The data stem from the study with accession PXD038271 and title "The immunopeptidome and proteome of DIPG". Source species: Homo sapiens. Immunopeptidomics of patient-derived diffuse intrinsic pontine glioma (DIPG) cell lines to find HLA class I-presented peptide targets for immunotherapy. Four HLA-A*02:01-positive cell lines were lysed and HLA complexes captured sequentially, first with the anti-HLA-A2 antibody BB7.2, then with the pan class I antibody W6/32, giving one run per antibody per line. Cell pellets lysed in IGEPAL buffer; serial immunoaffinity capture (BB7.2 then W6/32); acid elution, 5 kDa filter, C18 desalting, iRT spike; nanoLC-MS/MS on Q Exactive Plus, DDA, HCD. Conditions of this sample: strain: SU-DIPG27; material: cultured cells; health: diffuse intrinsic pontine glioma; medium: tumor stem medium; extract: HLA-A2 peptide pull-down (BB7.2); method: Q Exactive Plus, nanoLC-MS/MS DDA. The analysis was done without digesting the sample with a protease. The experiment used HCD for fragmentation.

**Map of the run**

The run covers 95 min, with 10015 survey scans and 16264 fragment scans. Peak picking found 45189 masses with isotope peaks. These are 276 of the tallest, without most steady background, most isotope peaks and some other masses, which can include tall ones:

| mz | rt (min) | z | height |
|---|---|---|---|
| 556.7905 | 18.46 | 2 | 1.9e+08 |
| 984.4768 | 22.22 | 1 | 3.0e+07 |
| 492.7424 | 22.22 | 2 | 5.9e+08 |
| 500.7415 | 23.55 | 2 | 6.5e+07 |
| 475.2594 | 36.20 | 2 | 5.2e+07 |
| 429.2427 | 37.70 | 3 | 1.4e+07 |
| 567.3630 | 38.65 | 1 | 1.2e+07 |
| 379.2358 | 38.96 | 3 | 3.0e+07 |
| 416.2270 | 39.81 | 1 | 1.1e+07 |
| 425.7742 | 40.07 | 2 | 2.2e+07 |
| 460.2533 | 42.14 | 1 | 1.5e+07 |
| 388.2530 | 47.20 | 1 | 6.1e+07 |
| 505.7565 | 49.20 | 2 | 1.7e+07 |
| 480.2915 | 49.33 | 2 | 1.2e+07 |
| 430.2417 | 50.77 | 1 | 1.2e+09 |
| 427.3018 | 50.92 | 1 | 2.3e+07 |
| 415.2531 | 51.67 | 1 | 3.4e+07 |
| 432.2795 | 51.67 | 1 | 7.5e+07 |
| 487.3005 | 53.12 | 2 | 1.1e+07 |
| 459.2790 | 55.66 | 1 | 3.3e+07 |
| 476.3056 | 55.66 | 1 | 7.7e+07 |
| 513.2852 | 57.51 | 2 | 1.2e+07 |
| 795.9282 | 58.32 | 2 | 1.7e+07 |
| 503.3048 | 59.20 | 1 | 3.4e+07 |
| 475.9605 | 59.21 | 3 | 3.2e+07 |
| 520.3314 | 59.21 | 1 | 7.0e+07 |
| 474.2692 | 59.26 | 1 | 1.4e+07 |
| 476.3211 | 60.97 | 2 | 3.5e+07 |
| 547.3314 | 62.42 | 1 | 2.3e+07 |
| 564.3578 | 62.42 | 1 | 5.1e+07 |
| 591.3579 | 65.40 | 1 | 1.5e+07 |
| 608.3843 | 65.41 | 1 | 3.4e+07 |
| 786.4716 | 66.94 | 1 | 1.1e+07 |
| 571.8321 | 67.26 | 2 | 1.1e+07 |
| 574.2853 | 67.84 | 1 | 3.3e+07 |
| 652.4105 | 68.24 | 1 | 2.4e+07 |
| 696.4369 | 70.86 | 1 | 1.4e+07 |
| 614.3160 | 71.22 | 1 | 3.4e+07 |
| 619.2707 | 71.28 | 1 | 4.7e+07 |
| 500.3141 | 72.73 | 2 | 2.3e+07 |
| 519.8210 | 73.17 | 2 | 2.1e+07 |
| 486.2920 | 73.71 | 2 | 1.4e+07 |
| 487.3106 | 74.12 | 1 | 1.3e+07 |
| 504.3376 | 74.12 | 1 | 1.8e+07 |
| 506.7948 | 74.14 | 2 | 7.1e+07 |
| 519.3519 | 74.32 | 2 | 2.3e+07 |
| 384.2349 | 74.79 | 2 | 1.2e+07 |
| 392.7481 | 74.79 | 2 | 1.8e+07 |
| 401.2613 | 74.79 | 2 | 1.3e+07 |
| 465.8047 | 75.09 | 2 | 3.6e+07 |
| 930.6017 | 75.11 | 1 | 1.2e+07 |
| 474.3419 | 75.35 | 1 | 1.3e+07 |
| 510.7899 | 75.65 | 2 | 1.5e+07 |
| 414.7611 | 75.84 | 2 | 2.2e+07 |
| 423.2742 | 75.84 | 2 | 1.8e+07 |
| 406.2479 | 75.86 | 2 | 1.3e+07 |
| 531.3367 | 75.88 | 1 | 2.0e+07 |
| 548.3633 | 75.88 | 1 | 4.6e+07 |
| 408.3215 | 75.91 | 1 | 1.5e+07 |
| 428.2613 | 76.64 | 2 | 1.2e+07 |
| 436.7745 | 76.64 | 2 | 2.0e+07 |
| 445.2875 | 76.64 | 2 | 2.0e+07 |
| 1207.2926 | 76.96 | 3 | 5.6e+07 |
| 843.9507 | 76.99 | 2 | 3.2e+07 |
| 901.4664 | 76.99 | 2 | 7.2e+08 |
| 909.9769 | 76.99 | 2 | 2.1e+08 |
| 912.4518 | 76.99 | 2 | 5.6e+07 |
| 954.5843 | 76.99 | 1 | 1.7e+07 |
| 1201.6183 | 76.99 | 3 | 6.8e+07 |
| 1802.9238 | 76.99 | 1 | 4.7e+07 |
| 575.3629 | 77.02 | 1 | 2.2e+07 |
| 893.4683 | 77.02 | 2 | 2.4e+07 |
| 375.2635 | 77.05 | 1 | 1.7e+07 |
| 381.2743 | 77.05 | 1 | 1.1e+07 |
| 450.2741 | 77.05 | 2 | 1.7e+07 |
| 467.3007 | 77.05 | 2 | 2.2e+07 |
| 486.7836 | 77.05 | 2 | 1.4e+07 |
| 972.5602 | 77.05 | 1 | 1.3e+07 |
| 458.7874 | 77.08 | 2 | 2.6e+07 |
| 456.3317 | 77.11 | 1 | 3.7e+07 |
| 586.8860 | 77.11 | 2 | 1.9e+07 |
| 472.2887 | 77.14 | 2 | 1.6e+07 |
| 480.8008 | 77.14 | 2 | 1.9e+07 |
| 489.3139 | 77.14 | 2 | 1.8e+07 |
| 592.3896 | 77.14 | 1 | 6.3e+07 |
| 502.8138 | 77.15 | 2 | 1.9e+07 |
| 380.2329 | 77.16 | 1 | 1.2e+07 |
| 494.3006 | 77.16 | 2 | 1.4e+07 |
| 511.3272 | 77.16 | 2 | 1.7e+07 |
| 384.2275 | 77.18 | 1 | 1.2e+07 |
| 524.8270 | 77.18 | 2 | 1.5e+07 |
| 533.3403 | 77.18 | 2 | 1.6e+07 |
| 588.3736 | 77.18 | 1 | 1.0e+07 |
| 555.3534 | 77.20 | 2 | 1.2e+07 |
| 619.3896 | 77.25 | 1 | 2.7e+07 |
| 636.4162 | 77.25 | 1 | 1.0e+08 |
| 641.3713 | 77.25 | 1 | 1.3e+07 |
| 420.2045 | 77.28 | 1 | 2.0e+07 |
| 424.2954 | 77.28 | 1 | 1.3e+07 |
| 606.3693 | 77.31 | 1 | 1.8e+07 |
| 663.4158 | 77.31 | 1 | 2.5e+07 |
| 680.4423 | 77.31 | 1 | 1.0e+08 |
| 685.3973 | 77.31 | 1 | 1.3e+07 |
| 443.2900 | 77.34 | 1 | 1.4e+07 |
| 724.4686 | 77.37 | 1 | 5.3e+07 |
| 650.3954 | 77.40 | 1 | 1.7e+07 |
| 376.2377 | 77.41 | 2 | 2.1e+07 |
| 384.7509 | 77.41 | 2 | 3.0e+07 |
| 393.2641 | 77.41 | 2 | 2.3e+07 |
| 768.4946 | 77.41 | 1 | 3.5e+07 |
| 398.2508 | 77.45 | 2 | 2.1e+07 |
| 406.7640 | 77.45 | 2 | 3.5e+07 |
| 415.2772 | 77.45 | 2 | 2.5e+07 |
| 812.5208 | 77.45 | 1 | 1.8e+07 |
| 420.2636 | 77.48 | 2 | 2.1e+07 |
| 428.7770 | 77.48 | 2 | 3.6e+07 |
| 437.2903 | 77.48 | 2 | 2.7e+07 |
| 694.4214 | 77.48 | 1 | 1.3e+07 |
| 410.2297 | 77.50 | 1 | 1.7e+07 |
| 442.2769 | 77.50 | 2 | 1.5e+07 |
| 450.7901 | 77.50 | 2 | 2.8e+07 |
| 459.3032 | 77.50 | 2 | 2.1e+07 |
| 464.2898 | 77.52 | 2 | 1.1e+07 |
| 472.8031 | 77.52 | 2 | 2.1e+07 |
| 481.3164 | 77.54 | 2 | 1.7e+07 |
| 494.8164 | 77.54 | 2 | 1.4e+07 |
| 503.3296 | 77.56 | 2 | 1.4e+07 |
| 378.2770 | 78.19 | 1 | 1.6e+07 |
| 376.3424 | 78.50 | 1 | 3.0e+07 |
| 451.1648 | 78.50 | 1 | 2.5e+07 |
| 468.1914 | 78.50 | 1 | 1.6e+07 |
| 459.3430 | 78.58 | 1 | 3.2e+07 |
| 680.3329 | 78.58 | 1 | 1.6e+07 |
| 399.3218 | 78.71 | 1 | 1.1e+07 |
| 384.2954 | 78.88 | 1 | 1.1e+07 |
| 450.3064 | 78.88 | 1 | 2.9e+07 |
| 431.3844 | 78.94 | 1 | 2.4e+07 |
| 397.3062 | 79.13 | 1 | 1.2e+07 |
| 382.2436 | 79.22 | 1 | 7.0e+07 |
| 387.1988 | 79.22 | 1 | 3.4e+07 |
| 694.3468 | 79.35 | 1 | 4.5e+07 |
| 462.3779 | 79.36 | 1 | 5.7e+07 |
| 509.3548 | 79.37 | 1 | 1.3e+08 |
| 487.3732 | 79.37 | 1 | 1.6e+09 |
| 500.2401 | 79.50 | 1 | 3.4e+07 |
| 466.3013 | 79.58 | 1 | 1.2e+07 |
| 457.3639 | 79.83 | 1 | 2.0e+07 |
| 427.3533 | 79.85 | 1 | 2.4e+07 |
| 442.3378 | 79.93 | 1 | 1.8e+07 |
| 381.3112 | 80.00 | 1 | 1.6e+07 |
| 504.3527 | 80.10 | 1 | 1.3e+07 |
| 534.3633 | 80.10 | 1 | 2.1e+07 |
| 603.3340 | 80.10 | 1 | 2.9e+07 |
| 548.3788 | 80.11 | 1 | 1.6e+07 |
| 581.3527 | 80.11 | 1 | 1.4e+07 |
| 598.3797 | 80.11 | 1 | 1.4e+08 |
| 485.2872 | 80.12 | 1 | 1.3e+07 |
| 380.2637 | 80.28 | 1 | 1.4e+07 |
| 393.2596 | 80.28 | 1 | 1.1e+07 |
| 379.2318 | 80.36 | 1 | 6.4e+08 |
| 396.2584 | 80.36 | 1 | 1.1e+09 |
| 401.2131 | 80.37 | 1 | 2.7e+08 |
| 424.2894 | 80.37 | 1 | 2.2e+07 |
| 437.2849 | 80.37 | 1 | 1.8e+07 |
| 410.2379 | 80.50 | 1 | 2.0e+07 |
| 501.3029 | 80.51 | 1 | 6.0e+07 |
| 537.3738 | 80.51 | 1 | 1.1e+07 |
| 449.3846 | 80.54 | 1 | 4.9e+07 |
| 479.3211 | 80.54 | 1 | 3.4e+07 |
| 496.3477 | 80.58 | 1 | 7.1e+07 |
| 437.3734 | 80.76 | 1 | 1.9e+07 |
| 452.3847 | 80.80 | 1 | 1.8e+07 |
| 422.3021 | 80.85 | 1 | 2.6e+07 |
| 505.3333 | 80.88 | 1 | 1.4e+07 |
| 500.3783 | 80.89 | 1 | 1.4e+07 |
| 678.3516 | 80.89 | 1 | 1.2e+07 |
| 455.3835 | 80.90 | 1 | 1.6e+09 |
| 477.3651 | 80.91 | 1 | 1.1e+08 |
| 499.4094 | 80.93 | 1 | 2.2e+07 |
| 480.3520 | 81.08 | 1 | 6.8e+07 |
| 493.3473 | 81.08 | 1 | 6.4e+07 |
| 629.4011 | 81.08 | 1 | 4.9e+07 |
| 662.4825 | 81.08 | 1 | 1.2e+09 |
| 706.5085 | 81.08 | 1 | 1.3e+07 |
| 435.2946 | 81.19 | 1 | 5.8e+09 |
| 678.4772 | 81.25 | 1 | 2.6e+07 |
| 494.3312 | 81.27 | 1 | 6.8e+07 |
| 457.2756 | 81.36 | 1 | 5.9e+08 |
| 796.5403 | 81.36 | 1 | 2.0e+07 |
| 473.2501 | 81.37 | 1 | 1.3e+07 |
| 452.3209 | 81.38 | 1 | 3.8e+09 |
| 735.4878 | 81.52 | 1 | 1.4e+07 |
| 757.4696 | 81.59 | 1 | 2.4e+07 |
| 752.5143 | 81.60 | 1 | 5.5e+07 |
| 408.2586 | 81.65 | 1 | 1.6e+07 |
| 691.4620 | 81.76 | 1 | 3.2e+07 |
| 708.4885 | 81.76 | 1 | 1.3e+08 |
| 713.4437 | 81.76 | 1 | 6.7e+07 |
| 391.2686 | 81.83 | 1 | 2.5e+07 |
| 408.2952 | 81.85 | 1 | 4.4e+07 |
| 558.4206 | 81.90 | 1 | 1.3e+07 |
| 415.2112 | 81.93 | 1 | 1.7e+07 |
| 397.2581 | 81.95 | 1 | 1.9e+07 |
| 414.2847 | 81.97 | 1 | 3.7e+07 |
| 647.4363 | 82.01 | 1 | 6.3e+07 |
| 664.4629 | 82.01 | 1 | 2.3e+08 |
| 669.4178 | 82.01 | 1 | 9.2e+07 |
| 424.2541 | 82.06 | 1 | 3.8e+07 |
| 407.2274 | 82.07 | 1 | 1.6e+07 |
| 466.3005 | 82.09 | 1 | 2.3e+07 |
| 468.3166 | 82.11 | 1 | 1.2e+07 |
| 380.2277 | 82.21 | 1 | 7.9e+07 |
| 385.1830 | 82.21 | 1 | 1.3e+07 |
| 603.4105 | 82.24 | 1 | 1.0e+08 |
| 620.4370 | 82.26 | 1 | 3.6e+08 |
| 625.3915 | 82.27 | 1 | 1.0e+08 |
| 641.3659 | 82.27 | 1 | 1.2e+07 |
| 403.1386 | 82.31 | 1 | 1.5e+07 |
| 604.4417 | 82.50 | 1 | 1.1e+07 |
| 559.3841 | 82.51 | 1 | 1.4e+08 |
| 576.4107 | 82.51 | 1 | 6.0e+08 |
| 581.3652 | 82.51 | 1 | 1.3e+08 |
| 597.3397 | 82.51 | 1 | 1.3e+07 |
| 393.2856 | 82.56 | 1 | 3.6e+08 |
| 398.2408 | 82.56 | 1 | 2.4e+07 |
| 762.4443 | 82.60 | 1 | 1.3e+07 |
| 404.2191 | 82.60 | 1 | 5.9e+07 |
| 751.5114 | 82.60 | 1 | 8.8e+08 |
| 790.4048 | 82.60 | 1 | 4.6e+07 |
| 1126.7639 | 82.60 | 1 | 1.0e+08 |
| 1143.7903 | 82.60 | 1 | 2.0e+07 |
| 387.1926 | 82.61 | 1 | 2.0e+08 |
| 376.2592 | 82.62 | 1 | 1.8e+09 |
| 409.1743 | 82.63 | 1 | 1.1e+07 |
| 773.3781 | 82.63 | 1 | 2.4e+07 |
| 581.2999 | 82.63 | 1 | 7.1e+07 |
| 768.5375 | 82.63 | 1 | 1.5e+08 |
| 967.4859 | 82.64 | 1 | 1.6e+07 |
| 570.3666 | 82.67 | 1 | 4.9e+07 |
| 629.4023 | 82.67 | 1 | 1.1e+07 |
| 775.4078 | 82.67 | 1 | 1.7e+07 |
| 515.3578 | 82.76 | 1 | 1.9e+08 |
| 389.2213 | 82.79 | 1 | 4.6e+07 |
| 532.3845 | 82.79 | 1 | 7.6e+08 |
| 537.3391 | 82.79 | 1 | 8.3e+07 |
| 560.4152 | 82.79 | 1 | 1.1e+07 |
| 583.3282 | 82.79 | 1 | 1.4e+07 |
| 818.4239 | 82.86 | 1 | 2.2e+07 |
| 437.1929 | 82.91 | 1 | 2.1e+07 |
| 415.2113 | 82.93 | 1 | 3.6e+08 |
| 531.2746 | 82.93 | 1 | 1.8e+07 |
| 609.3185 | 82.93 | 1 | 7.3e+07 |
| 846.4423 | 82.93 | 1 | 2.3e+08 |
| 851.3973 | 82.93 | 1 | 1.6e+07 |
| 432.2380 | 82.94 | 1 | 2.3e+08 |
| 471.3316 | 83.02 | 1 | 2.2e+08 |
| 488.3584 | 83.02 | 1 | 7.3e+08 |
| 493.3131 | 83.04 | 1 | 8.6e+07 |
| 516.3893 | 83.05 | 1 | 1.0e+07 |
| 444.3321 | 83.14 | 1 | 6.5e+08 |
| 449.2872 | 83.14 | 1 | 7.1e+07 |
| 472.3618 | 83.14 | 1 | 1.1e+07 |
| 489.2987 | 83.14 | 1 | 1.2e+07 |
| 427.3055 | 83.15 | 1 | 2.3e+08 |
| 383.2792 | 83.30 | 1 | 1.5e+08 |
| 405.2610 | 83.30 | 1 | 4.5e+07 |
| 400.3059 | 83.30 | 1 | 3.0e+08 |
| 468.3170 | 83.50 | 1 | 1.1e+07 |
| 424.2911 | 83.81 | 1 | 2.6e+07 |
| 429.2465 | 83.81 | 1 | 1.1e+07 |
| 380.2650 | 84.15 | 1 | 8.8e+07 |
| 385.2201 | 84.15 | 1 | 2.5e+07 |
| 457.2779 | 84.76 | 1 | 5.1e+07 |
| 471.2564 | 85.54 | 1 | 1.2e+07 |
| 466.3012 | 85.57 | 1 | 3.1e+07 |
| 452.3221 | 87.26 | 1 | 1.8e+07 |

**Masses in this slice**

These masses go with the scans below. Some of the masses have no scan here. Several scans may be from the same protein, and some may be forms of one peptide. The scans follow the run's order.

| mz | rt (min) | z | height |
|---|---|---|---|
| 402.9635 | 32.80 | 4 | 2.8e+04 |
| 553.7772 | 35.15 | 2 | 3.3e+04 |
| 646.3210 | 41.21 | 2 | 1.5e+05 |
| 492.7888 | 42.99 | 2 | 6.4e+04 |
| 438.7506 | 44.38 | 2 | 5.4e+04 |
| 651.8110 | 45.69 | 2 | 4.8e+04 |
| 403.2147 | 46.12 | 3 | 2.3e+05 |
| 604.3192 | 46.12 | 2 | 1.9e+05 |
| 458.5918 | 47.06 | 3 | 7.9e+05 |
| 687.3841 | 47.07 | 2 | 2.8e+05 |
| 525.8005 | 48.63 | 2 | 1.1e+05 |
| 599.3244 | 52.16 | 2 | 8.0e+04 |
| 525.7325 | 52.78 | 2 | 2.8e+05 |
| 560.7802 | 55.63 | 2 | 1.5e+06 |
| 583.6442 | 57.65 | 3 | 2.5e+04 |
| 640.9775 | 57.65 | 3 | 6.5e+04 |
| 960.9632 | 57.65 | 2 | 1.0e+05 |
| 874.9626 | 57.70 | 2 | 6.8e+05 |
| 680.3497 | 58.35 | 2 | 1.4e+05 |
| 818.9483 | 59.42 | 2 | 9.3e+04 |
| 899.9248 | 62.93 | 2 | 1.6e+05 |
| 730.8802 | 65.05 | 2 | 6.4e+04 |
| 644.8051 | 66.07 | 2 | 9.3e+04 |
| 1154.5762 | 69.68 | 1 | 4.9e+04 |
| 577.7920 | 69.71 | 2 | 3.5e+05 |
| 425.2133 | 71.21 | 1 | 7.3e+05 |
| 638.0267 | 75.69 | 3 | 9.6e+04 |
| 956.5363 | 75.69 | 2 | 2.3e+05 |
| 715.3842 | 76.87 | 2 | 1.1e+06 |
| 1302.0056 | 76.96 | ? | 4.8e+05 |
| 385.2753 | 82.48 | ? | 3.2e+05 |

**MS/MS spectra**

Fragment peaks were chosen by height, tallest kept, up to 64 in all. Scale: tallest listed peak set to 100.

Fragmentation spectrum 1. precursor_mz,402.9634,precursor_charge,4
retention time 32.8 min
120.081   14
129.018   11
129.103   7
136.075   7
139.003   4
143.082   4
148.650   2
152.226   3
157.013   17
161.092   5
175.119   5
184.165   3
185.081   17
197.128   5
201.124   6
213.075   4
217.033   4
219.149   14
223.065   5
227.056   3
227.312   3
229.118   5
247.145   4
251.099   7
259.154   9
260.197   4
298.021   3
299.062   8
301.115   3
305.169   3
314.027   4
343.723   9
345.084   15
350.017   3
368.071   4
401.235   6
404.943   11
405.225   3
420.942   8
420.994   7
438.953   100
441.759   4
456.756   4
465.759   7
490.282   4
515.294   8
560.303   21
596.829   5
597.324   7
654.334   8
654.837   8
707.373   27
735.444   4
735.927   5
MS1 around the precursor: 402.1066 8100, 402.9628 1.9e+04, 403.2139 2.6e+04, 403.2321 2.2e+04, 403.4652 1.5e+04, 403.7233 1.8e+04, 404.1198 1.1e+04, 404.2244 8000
Peptide: STIDYVEDGKGIRR (probable, 90%)
Source protein: FERM domain-containing protein 8 (FRMD8, Q9BZ67)
Assigned peaks: Imm-Y (136.075), a2+ (161.092), y1+ (175.119), y6++ (343.723), y7++ (401.235), y8-H2O++ (456.756), y8++ (465.759), y9++ (515.294), y10++ (596.829), y11++ (654.334), y11++ iso1 (654.837)

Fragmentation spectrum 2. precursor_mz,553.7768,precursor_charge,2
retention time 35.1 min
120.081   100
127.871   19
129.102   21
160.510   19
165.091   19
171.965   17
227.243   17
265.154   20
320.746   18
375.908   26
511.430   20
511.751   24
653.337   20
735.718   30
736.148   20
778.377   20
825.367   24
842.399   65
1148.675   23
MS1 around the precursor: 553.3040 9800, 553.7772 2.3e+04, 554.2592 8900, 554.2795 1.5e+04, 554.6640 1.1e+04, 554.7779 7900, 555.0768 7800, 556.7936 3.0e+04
Peptide: unknown

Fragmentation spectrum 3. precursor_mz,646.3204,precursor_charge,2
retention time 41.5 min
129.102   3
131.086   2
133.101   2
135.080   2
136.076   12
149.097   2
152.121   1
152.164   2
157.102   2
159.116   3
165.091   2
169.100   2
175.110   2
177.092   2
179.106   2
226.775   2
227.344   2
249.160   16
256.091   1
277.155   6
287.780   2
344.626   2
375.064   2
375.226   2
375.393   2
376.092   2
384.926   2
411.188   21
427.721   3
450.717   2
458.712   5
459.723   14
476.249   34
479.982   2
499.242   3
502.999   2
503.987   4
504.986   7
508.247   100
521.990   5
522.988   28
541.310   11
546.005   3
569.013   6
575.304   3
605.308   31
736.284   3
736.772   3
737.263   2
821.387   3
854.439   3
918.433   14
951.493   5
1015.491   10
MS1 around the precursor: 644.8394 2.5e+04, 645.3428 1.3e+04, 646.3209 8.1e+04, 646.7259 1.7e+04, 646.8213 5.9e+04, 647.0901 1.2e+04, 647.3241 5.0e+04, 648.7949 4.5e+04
Peptide: YLPPTDPRM[+15.9949]SV (favoured, 80%); alternatively YLPPTDP[+15.9949]RMSV (outside chance, 20%)
Same sequence; the site is what is uncertain.
Source protein: Matrix metalloproteinase-16 (MMP16, P51512)
Assigned peaks, taking the likeliest candidate: Imm-Y (136.076), a2+ (249.160), b2+ (277.155), y7++ (411.188), y8-CH4SO++ (427.721), y8-H2O++ (450.717), y8++ (459.723), y9-H2O++ (499.242), y4+ (508.247), y5-CH4SO+ (541.310), y5+ (605.308), y7+ (821.387), y8-CH4SO+ (854.439), y8+ (918.433), y9-CH4SO+ (951.493), y9+ (1015.491)

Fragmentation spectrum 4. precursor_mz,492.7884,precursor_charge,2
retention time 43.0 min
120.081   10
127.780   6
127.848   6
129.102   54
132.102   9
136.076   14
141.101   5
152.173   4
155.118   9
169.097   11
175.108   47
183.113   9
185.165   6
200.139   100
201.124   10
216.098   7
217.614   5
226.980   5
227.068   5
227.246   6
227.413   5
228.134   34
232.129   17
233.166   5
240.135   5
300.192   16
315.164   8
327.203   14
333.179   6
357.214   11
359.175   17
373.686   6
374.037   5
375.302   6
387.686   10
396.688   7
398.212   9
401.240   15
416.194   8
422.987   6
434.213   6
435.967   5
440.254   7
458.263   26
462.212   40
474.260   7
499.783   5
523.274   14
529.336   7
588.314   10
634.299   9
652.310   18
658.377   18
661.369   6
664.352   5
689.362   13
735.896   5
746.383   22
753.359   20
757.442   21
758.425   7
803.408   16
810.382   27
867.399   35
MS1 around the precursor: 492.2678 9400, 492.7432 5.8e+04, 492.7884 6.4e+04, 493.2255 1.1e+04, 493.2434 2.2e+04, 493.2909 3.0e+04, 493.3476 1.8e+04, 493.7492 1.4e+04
Peptide: NLVEKTPAL (secure, 99%)
Source protein: ATP synthase F(0) complex subunit g, mitochondrial (ATP5MG, O75964) (or a close relative)
Assigned peaks: y1+ (132.102), a2+ (200.139), b2+ (228.134), y3+ (300.192), b3+ (327.203), int. VEK (357.214), y4+ (401.240), int. VEKT (458.263), y5+ (529.336), y6+ (658.377), y7+ (757.442)

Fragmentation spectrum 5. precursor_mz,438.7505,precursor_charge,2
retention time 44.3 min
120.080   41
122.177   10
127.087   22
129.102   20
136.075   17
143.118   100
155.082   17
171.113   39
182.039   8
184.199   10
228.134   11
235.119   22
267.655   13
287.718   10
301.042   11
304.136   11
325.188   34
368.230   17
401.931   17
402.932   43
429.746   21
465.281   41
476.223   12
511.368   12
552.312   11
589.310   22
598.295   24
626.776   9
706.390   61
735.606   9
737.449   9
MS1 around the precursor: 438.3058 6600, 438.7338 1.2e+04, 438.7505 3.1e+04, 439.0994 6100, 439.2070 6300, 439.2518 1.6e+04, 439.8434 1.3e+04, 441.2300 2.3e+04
Peptide: GLGPSPHLV (secure, 99%)
Source protein: Tau-tubulin kinase 1 (TTBK1, Q5TCY1)
Assigned peaks: int. GP-CO (127.087), a2+ (143.118), int. GP (155.082), b2+ (171.113), b3+ (228.134), int. PH (235.119), y5-H2O++ (267.655), b4+ (325.188), y3+ (368.230), p-H2O++ (429.746), y4+ (465.281), y5+ (552.312), y7+ (706.390)

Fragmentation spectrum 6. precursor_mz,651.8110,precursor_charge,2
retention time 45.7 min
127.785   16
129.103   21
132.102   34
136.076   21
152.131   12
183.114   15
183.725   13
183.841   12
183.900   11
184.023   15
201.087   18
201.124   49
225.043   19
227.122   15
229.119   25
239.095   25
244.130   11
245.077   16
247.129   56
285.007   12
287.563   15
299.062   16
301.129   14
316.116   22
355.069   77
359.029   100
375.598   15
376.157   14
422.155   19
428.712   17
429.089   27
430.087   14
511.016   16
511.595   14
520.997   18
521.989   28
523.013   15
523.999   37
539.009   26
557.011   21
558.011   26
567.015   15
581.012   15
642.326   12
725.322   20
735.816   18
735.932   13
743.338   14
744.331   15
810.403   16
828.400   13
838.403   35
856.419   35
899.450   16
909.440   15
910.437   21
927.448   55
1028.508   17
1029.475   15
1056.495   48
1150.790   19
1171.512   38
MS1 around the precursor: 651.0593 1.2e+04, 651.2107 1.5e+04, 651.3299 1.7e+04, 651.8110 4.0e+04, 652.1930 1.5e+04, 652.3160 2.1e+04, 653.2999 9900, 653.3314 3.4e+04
Peptide: EVERDNLAEDI (probable, 95%)
Source protein: Vimentin (VIM, P08670)
Assigned peaks: y1+ (132.102), a2+ (201.124), b2+ (229.119), y2+ (247.129), int. AED (316.116), b7++ (428.712), b6-H2O+ (725.322), b6+ (743.338), b7-H2O+ (838.403), b7+ (856.419), b8-H2O+ (909.440), b8-NH3+ (910.437), b8+ (927.448), b9+ (1056.495), b10+ (1171.512)

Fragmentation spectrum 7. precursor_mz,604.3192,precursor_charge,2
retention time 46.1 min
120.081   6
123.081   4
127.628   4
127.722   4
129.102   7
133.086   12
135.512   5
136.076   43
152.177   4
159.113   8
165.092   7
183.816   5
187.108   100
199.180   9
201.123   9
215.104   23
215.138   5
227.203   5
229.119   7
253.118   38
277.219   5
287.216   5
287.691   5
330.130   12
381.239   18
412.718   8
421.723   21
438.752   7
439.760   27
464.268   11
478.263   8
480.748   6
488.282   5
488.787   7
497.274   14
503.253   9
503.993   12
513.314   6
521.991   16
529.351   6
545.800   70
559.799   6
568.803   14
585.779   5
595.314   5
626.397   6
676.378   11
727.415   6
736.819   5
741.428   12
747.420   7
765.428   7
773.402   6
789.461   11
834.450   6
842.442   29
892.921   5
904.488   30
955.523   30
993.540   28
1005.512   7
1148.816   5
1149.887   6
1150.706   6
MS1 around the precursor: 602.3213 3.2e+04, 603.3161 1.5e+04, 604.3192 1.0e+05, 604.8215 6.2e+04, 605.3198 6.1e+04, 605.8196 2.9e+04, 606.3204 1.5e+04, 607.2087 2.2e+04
Peptide: DVDIRKDLYA (secure, 99%)
Source protein: Actin, cytoplasmic 1 (ACTB, P60709) (or a close relative)
Assigned peaks: Imm-Y (136.076), a2+ (187.108), int. DI-CO (201.123), b2+ (215.104), int. DI (229.119), y2+ (253.118), b3+ (330.130), b7-H2O++ (412.718), b7++ (421.723), y7++ (439.760), b8++ (478.263), y8++ (497.274), int. DIRK (513.314), b9++ (559.799), p-H2O++ (595.314), b6+ (727.415), y6-H2O+ (747.420), y6+ (765.428), b7+ (842.442), b8+ (955.523), y8+ (993.540)

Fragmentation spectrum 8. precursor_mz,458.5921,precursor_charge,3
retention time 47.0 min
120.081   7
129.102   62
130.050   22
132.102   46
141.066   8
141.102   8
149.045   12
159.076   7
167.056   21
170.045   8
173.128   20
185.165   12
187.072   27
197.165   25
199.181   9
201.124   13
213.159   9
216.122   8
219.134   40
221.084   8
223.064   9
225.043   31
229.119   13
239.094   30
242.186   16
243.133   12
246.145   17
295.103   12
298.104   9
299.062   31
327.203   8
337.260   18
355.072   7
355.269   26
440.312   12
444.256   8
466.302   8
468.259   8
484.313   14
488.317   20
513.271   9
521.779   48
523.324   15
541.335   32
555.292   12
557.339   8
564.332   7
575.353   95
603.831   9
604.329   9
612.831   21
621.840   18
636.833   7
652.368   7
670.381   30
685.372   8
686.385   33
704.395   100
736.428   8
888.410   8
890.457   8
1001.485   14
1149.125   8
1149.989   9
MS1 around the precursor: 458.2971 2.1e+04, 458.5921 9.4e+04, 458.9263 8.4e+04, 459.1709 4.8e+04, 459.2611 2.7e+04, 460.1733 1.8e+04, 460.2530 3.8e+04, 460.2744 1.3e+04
Peptide: KLLEGEESRISL (secure, 99%)
Source protein: Vimentin (VIM, P08670)
Assigned peaks: y1+ (132.102), int. EG-CO (159.076), int. EG (187.072), y2-H2O+ (201.124), y2+ (219.134), b2+ (242.186), int. LE (243.133), b3-H2O+ (337.260), b3+ (355.269), int. SRIS (444.256), b4-H2O+ (466.302), b4+ (484.313), y4+ (488.317), b9-NH3++ (513.271), b9++ (521.779), b5-H2O+ (523.324), b5+ (541.335), y5-H2O+ (557.339), y5+ (575.353), b11-H2O++ (612.831), b11++ (621.840), b6-H2O+ (652.368), b6+ (670.381), y6-H2O+ (686.385), y6+ (704.395), y8+ (890.457), y9-H2O+ (1001.485)

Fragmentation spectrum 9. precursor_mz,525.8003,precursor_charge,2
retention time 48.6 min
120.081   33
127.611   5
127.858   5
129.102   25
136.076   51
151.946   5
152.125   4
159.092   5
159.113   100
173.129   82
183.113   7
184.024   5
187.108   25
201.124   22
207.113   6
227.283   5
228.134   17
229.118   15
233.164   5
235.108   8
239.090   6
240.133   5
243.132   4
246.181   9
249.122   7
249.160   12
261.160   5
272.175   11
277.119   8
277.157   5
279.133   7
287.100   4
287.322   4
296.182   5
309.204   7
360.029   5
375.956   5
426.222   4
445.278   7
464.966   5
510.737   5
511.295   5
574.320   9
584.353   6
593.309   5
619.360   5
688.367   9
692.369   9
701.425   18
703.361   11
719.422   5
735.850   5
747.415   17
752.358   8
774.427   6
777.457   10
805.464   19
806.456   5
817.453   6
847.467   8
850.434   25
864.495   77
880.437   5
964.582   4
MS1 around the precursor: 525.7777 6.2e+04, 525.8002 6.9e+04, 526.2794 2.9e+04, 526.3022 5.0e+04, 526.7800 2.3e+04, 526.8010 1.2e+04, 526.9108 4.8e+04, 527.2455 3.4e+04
Peptide: SVYSRVIQV (probable, 95%)
Source protein: V-type proton ATPase 116 kDa subunit a 2 (ATP6V0A2, Q9Y487)
Assigned peaks: Imm-Y (136.076), a2+ (159.113), b2+ (187.108), y2-H2O+ (228.134), y2-NH3+ (229.118), b5+ (593.309), b6+ (692.369), y6+ (701.425), a7+ (777.457), b7+ (805.464), y7-NH3+ (847.467), y7+ (864.495)

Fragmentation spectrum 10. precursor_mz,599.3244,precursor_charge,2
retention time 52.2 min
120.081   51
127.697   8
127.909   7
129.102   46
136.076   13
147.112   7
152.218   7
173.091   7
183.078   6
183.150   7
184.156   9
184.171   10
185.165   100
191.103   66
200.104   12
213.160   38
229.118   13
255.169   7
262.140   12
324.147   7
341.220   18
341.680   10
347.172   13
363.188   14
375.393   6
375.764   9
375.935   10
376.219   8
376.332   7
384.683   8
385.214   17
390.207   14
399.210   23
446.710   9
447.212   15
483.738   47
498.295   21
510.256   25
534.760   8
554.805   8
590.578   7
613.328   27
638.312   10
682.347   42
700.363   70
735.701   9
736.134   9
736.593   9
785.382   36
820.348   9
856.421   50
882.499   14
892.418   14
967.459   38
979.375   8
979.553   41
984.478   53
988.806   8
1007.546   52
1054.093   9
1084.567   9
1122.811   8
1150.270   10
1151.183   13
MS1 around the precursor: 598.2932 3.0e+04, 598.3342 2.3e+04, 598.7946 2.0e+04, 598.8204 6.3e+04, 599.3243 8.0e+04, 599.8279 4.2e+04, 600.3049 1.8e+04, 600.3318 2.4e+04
Peptide: RLDIDSPPITA (secure, 99%)
Source protein: Pyruvate kinase PKM (PKM, P14618)
Assigned peaks: y2-H2O+ (173.091), y2+ (191.103), b6-H2O++ (341.680), b3+ (385.214), b7-H2O++ (390.207), b7++ (399.210), b4+ (498.295), b10++ (554.805), b5+ (613.328), b6-H2O+ (682.347), b6+ (700.363), a9+ (979.553), b9+ (1007.546)

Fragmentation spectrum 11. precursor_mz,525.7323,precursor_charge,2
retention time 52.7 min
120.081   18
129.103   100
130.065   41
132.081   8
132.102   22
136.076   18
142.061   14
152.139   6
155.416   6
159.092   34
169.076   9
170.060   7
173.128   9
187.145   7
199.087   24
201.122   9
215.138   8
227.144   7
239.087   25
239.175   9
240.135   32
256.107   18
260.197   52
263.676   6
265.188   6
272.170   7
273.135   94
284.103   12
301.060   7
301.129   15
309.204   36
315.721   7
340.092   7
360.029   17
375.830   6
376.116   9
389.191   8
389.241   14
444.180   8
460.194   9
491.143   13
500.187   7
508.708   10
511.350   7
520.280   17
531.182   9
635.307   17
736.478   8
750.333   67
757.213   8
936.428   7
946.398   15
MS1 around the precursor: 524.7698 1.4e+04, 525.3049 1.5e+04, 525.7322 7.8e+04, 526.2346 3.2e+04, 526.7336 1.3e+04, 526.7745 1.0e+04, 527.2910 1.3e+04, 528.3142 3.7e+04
Peptide: NWDDMEKI (secure, 99%)
Source protein: Actin, cytoplasmic 1 (ACTB, P60709) (or a close relative)
Assigned peaks: y1+ (132.102), Imm-W (159.092), y2+ (260.197), a2+ (273.135), b2-NH3+ (284.103), b2+ (301.129), int. DME (376.116), y3+ (389.241), y7-NH3++ (460.194), int. DDME (491.143), y4+ (520.280), b4+ (531.182), y5+ (635.307), y6+ (750.333)

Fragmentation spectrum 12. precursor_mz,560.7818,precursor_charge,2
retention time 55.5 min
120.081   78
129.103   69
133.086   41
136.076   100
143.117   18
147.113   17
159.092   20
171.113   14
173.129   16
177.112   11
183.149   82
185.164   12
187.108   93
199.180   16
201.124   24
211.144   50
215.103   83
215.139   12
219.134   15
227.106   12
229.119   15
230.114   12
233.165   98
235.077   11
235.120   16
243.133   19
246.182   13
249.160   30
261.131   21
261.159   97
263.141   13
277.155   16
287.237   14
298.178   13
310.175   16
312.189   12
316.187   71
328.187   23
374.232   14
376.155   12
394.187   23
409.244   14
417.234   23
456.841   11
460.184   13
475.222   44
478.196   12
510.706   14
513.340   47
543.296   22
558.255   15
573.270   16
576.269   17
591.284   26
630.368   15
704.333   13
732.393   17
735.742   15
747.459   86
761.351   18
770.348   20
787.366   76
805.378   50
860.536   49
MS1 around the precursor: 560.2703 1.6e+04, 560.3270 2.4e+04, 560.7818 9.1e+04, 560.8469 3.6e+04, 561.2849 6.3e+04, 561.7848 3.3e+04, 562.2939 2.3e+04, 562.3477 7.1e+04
Peptide: DIVM[+15.9949]TQTPLS (secure, 99%)
Source protein: Immunoglobulin kappa variable 2-40 (IGKV2-40, A0A087WW87) (or a close relative)
Assigned peaks: a2+ (201.124), y2+ (219.134), b2+ (229.119), y3-H2O+ (298.178), b3-H2O+ (310.175), y3+ (316.187), b3+ (328.187), y4+ (417.234), b4+ (475.222), int. M[+15.9949]TQT (478.196), b5-H2O+ (558.255), b5+ (576.269), b6+ (704.333), b7-H2O+ (787.366), b7+ (805.378)

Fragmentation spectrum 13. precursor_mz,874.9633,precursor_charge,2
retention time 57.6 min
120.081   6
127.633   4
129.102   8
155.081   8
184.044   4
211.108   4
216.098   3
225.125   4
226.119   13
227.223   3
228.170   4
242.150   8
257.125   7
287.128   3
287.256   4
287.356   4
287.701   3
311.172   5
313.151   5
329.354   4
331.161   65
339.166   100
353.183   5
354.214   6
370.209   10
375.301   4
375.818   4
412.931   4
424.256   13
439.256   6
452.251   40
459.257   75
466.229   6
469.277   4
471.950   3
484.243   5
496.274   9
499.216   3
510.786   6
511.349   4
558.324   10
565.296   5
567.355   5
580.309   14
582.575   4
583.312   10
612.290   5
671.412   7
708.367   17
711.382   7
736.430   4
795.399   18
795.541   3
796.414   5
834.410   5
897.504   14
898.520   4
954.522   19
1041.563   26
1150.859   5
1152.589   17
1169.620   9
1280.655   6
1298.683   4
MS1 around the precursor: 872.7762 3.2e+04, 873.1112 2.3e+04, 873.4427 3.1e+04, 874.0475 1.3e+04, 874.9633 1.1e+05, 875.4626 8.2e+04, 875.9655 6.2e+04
Peptide: [-17.0265]-QVQLQQEAEPLKQVQ (probable, 90%)
Source protein: Cip1-interacting zinc finger protein (CIZ1, Q9ULV3)
Assigned peaks: b2+ (211.108), a3+ (311.172), b3+ (339.166), int. QLQ (370.209), a4+ (424.256), b4+ (452.251), int. VQLQ (469.277), b5+ (580.309), b6+ (708.367), y9+ (1041.563), y10-NH3+ (1152.589), y10+ (1169.620), y11-NH3+ (1280.655)

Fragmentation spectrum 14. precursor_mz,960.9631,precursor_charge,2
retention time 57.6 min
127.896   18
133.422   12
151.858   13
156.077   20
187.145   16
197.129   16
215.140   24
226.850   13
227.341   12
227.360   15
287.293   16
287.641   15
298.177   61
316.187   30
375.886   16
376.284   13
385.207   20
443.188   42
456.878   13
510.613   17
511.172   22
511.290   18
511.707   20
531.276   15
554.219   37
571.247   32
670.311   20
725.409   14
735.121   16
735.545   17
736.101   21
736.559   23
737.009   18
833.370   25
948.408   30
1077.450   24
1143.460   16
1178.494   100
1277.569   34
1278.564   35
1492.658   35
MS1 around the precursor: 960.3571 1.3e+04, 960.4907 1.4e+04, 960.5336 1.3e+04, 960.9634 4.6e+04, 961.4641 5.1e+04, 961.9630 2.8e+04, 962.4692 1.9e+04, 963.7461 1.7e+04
Peptide: LTTLSQVTEDYVQTGEH (secure, 99%)
Source protein: Squalene synthase (FDFT1, P37268)
Assigned peaks: y1+ (156.077), a2+ (187.145), b2-H2O+ (197.129), b2+ (215.140), b3-H2O+ (298.177), b3+ (316.187), y4+ (443.188), y5-NH3+ (554.219), y5+ (571.247), y6+ (670.311), y8+ (948.408), y9+ (1077.450), y10+ (1178.494), y11+ (1277.569), y11+ iso1 (1278.564), y13+ (1492.658)

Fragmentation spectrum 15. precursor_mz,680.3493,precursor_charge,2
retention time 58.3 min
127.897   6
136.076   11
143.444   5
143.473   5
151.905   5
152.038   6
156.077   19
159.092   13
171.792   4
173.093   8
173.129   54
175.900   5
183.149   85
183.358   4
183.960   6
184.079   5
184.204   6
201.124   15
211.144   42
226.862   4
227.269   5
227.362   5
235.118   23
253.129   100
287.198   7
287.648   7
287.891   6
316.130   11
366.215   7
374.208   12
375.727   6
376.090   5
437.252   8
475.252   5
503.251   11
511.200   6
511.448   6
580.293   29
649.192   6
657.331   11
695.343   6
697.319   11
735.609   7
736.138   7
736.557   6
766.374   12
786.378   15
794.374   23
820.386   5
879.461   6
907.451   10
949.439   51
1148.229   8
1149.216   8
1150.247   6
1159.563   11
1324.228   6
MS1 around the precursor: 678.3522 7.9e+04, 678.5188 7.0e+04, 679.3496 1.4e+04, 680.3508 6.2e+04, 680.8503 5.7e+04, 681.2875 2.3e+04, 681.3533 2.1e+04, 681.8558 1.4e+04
Peptide: TVPIYEGYALPH (secure, 99%)
Source protein: Actin, cytoplasmic 1 (ACTB, P60709) (or a close relative)
Assigned peaks: Imm-Y (136.076), y1+ (156.077), a2+ (173.129), int. PI-CO (183.149), b2+ (201.124), int. PI (211.144), y2-H2O+ (235.118), y2+ (253.129), y3+ (366.215), int. PIY (374.208), y4+ (437.252), int. PIYE (503.251), y10++ (580.293), y6+ (657.331), y7+ (786.378), y8+ (949.439), y10+ (1159.563)

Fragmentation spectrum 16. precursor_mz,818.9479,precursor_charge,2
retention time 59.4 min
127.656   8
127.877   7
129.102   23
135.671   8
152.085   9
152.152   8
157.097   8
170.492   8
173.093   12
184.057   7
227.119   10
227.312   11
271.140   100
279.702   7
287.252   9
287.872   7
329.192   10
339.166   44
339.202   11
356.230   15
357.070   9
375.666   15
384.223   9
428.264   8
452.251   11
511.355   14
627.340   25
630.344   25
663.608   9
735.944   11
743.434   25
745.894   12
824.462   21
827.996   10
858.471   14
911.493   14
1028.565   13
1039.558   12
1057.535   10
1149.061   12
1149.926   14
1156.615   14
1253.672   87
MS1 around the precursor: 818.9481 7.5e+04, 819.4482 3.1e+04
Peptide: GVNLPGAAVDLPAVSEK (secure, 99%)
Source protein: Pyruvate kinase PKM (PKM, P14618)
Assigned peaks: a2+ (129.102), b2+ (157.097), b3+ (271.140), int. LPGA (339.202), a4+ (356.230), b4+ (384.223), y13++ (627.340), y6+ (630.344), y7+ (743.434), y10+ (1028.565), y12+ (1156.615), y13+ (1253.672)

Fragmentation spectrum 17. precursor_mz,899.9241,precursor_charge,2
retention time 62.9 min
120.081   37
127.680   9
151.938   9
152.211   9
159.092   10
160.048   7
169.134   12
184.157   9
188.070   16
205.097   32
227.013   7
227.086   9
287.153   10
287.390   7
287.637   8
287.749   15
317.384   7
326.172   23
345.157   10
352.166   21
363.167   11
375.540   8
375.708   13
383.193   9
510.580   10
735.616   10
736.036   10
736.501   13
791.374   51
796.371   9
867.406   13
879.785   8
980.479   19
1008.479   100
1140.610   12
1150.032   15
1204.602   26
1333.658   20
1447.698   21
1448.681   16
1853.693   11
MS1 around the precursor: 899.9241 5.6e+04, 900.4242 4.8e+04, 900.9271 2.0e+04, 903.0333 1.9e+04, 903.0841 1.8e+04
Peptide: RSGM[+15.9949]TTGSTLPVEGGFW (probable, 90%)
Source protein: L-xylulose reductase (DCXR, Q7Z4W1)
Assigned peaks: Imm-F (120.081), Imm-W (159.092), y1+ (205.097), int. PVE (326.172), y2+ (352.166), int. PVEG (383.193), y7+ (791.374), a10+ (980.479), b10+ (1008.479), b12-CH4SO+ (1140.610), b12+ (1204.602), b13+ (1333.658), b15+ (1447.698)

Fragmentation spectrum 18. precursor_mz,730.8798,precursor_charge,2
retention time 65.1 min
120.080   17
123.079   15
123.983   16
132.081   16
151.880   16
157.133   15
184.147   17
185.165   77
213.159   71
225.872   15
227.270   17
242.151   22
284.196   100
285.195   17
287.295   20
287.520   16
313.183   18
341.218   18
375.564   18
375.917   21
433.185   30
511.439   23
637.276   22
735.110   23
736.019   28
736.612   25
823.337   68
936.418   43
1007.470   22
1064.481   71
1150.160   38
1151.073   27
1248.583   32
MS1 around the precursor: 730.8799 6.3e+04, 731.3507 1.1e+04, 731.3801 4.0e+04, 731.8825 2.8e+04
Peptide: LVALGAIGEGFHNY (secure, 99%)
Source protein: Stearoyl-CoA desaturase 5 (SCD5, Q86SK9)
Assigned peaks: Imm-F (120.080), a2+ (185.165), b2+ (213.159), int. ALG (242.151), b3+ (284.196), int. VALG (341.218), y3+ (433.185), y5+ (637.276), y7+ (823.337), y8+ (936.418), y9+ (1007.470), y10+ (1064.481), y12+ (1248.583)

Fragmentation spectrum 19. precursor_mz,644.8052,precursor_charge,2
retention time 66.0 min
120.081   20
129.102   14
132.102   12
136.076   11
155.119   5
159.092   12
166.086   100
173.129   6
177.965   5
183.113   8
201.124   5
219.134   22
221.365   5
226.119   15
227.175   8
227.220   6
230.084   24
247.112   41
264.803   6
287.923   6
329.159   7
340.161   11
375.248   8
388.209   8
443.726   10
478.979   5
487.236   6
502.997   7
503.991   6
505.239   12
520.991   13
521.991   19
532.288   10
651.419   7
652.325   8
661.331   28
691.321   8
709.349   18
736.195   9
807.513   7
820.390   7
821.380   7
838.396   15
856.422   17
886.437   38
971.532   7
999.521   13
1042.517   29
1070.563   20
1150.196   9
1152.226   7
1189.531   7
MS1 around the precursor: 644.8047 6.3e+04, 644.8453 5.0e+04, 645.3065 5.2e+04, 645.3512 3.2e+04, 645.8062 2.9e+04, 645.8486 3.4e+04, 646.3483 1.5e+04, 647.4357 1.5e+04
Peptide: VM[+15.9949]WFGDGKFSV (secure, 99%)
Source protein: DNA (cytosine-5)-methyltransferase 3A (DNMT3A, Q9Y6K1)
Assigned peaks: Imm-F (120.081), Imm-W (159.092), b2-CH4SO+ (183.113), b2+ (247.112), y6+ (652.325), y7+ (709.349), y8-H2O+ (838.396), y8+ (856.422), y9+ (1042.517), y10+ (1189.531)

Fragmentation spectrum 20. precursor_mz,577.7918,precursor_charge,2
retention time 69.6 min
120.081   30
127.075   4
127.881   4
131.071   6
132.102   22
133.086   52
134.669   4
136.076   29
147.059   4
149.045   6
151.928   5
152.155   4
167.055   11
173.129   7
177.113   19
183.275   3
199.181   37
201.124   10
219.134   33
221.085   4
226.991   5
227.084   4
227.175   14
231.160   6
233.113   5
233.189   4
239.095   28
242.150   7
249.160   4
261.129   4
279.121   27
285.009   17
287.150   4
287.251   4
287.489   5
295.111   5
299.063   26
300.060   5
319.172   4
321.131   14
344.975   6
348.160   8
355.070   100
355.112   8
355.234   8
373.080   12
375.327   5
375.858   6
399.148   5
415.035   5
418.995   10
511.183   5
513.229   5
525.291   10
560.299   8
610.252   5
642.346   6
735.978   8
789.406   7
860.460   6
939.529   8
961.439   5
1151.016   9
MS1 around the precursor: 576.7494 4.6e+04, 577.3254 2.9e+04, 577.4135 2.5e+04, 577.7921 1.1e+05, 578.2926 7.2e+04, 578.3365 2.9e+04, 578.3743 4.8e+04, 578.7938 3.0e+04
Peptide: LLQATDFM[+15.9949]SL (secure, 99%)
Source protein: Thy-1 membrane glycoprotein (THY1, P04216)
Assigned peaks: Imm-F (120.081), y1+ (132.102), a2+ (199.181), y2-H2O+ (201.124), y2+ (219.134), b2+ (227.175), y3-H2O+ (348.160), b3+ (355.234), int. TDFM[+15.9949] (511.183), y5-H2O+ (610.252), b6+ (642.346), b7+ (789.406)

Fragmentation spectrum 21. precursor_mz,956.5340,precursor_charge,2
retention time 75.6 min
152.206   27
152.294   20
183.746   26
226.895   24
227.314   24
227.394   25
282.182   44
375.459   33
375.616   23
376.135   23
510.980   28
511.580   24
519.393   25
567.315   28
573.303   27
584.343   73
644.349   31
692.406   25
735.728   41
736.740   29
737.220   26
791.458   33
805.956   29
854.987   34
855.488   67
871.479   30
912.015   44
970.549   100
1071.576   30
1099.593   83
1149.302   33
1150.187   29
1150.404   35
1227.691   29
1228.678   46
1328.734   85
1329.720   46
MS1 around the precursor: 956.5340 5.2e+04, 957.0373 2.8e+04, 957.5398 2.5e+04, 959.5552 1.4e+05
Peptide: [+42.0106]-AQFVRNLVEKTPALVNA (secure, 99%)
Source protein: ATP synthase F(0) complex subunit g, mitochondrial (ATP5MG, O75964)
Assigned peaks: int. PAL (282.182), y6-NH3+ (567.315), y6+ (584.343), b5+ (644.349), b15++ (854.987), b15++ iso1 (855.488), b7+ (871.479), b16++ (912.015), b8+ (970.549), b9+ (1099.593), b10+ (1227.691), b11+ (1328.734)

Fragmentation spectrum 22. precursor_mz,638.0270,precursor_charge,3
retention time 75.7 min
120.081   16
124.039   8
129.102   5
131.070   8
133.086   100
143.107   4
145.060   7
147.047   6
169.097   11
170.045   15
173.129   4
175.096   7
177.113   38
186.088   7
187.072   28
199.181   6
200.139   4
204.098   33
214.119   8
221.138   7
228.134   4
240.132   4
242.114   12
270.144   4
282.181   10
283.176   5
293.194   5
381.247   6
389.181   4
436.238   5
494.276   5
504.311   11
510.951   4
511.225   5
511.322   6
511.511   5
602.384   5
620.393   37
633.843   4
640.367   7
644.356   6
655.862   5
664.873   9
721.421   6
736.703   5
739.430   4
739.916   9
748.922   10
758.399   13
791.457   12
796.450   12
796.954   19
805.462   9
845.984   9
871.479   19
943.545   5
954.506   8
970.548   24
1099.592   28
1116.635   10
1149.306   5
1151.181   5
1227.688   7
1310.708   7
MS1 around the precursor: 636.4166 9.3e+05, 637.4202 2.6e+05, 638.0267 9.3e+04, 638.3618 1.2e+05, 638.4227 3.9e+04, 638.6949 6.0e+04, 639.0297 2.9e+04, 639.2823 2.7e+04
Same neutral mass as scan 21, at another charge and at about the same time. The peaks in common include scan 21's b5+, b7+, b8+, b9+ and b10+.
Peptide: [+42.0106]-AQFVRNLVEKTPALVNA (secure, 99%)
Source protein: ATP synthase F(0) complex subunit g, mitochondrial (ATP5MG, O75964)
Assigned peaks: Imm-F (120.081), int. PA (169.097), y2-H2O+ (186.088), y2-NH3+ (187.072), int. NL-CO (200.139), y2+ (204.098), a2+ (214.119), int. NL (228.134), b2+ (242.114), int. TPA (270.144), int. PAL (282.181), int. PALV (381.247), b3+ (389.181), b7++ (436.238), b5+ (644.356), b11-H2O++ (655.862), b11++ (664.873), b13-H2O++ (739.916), b13++ (748.922), b6+ (758.399), y8-NH3+ (796.450), b14-NH3++ (796.954), b14++ (805.462), b15-H2O++ (845.984), b7+ (871.479), b8+ (970.548), b9+ (1099.592), b10+ (1227.688), b11-H2O+ (1310.708)

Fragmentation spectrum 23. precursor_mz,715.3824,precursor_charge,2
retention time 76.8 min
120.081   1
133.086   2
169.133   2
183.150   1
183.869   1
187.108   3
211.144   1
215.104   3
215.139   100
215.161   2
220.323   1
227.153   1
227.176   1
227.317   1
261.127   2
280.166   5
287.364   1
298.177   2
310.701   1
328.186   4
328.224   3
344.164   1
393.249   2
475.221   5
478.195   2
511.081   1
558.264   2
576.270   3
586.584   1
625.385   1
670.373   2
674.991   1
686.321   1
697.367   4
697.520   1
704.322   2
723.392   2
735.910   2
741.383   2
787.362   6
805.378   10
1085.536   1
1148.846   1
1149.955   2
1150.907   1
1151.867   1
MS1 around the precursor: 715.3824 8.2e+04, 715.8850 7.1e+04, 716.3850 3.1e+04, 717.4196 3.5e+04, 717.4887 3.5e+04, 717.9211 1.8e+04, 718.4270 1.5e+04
Compared with scan 12, this peptide measures about 309.20 Da heavier. Shared peaks include scan 12's b3+, b4+, b5+, b6+ and b7+. Moved by the same mass: that scan's y3+ to 625.385 (y6+ here).
Peptide: DIVM[+15.9949]TQTPLSLPV (secure, 99%)
Source protein: Immunoglobulin kappa variable 2-40 (IGKV2-40, A0A087WW87)
Assigned peaks: int. PL-CO (183.150), int. PL (211.144), y2+ (215.139), int. PLS-H2O (280.166), int. PLS (298.177), b3+ (328.186), y3+ (328.224), b4+ (475.221), int. M[+15.9949]TQT (478.195), b5-H2O+ (558.264), b5+ (576.270), y6+ (625.385), b6-H2O+ (686.321), b6+ (704.322), b7-H2O+ (787.362), b7+ (805.378)

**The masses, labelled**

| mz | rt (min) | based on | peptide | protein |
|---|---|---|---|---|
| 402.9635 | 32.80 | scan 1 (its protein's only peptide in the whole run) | STIDYVEDGKGIRR | FRMD8 (rests on one peptide) |
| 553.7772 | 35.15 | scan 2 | not assigned | - |
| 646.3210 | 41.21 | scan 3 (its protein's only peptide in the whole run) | YLPPTDPRM[+15.9949]SV (site uncertain) | MMP16 (rests on one peptide) |
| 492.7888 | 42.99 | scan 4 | NLVEKTPAL | ATP5MG (or a close relative) |
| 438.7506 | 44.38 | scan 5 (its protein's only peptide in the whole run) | GLGPSPHLV | TTBK1 (rests on one peptide) |
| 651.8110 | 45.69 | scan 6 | EVERDNLAEDI | VIM |
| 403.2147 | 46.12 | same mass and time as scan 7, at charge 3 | DVDIRKDLYA | ACTB (or a close relative) |
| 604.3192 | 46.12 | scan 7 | DVDIRKDLYA | ACTB (or a close relative) |
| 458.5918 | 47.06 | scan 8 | KLLEGEESRISL | VIM |
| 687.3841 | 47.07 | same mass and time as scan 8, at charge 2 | KLLEGEESRISL | VIM |
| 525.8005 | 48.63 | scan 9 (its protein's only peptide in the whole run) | SVYSRVIQV | ATP6V0A2 (rests on one peptide) |
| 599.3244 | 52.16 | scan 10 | RLDIDSPPITA | PKM |
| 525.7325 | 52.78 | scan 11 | NWDDMEKI | ACTB (or a close relative) |
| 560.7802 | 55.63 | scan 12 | DIVM[+15.9949]TQTPLS | IGKV2-40 (or a close relative) |
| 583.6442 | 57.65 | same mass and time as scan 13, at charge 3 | [-17.0265]-QVQLQQEAEPLKQVQ | CIZ1 |
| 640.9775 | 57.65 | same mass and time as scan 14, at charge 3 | LTTLSQVTEDYVQTGEH | FDFT1 |
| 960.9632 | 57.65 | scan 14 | LTTLSQVTEDYVQTGEH | FDFT1 |
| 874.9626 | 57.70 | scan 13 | [-17.0265]-QVQLQQEAEPLKQVQ | CIZ1 |
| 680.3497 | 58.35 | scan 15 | TVPIYEGYALPH | ACTB (or a close relative) |
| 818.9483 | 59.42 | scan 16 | GVNLPGAAVDLPAVSEK | PKM |
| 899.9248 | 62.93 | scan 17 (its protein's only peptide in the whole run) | RSGM[+15.9949]TTGSTLPVEGGFW | DCXR (rests on one peptide) |
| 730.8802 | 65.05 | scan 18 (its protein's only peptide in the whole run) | LVALGAIGEGFHNY | SCD5 (rests on one peptide) |
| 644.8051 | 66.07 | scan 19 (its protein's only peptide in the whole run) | VM[+15.9949]WFGDGKFSV | DNMT3A (rests on one peptide) |
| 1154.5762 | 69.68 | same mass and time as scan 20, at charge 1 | LLQATDFM[+15.9949]SL | THY1 |
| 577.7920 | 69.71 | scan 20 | LLQATDFM[+15.9949]SL | THY1 |
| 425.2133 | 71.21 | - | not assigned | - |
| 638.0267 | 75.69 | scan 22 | [+42.0106]-AQFVRNLVEKTPALVNA | ATP5MG |
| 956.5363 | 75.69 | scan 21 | [+42.0106]-AQFVRNLVEKTPALVNA | ATP5MG |
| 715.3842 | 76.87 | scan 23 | DIVM[+15.9949]TQTPLSLPV | IGKV2-40 |
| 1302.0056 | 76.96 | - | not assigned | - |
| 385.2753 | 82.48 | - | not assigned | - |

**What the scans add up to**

- Scans 4, 21 and 22: 2 peptides of ATP synthase F(0) complex subunit g, mitochondrial (ATP5MG, O75964). These scans cover residues 2-18 of its 103 residues. 1 of the peptides could also come from a close relative.
- Scans 6 and 8: 2 peptides of Vimentin (VIM, P08670). These scans cover residues 172-182 and 402-413 of its 466 residues.
- Scans 7, 11 and 15: 3 peptides of Actin, cytoplasmic 1 (ACTB, P60709). These scans cover residues 78-85, 162-173 and 286-295 of its 375 residues. Each could also come from a close relative.
- Scans 10 and 16: 2 peptides of Pyruvate kinase PKM (PKM, P14618). These scans cover residues 32-42 and 208-224 of its 531 residues.
- Scans 12 and 23: 2 peptides of Immunoglobulin kappa variable 2-40 (IGKV2-40, A0A087WW87). These scans cover residues 21-33 of its 121 residues. 1 of the peptides could also come from a close relative.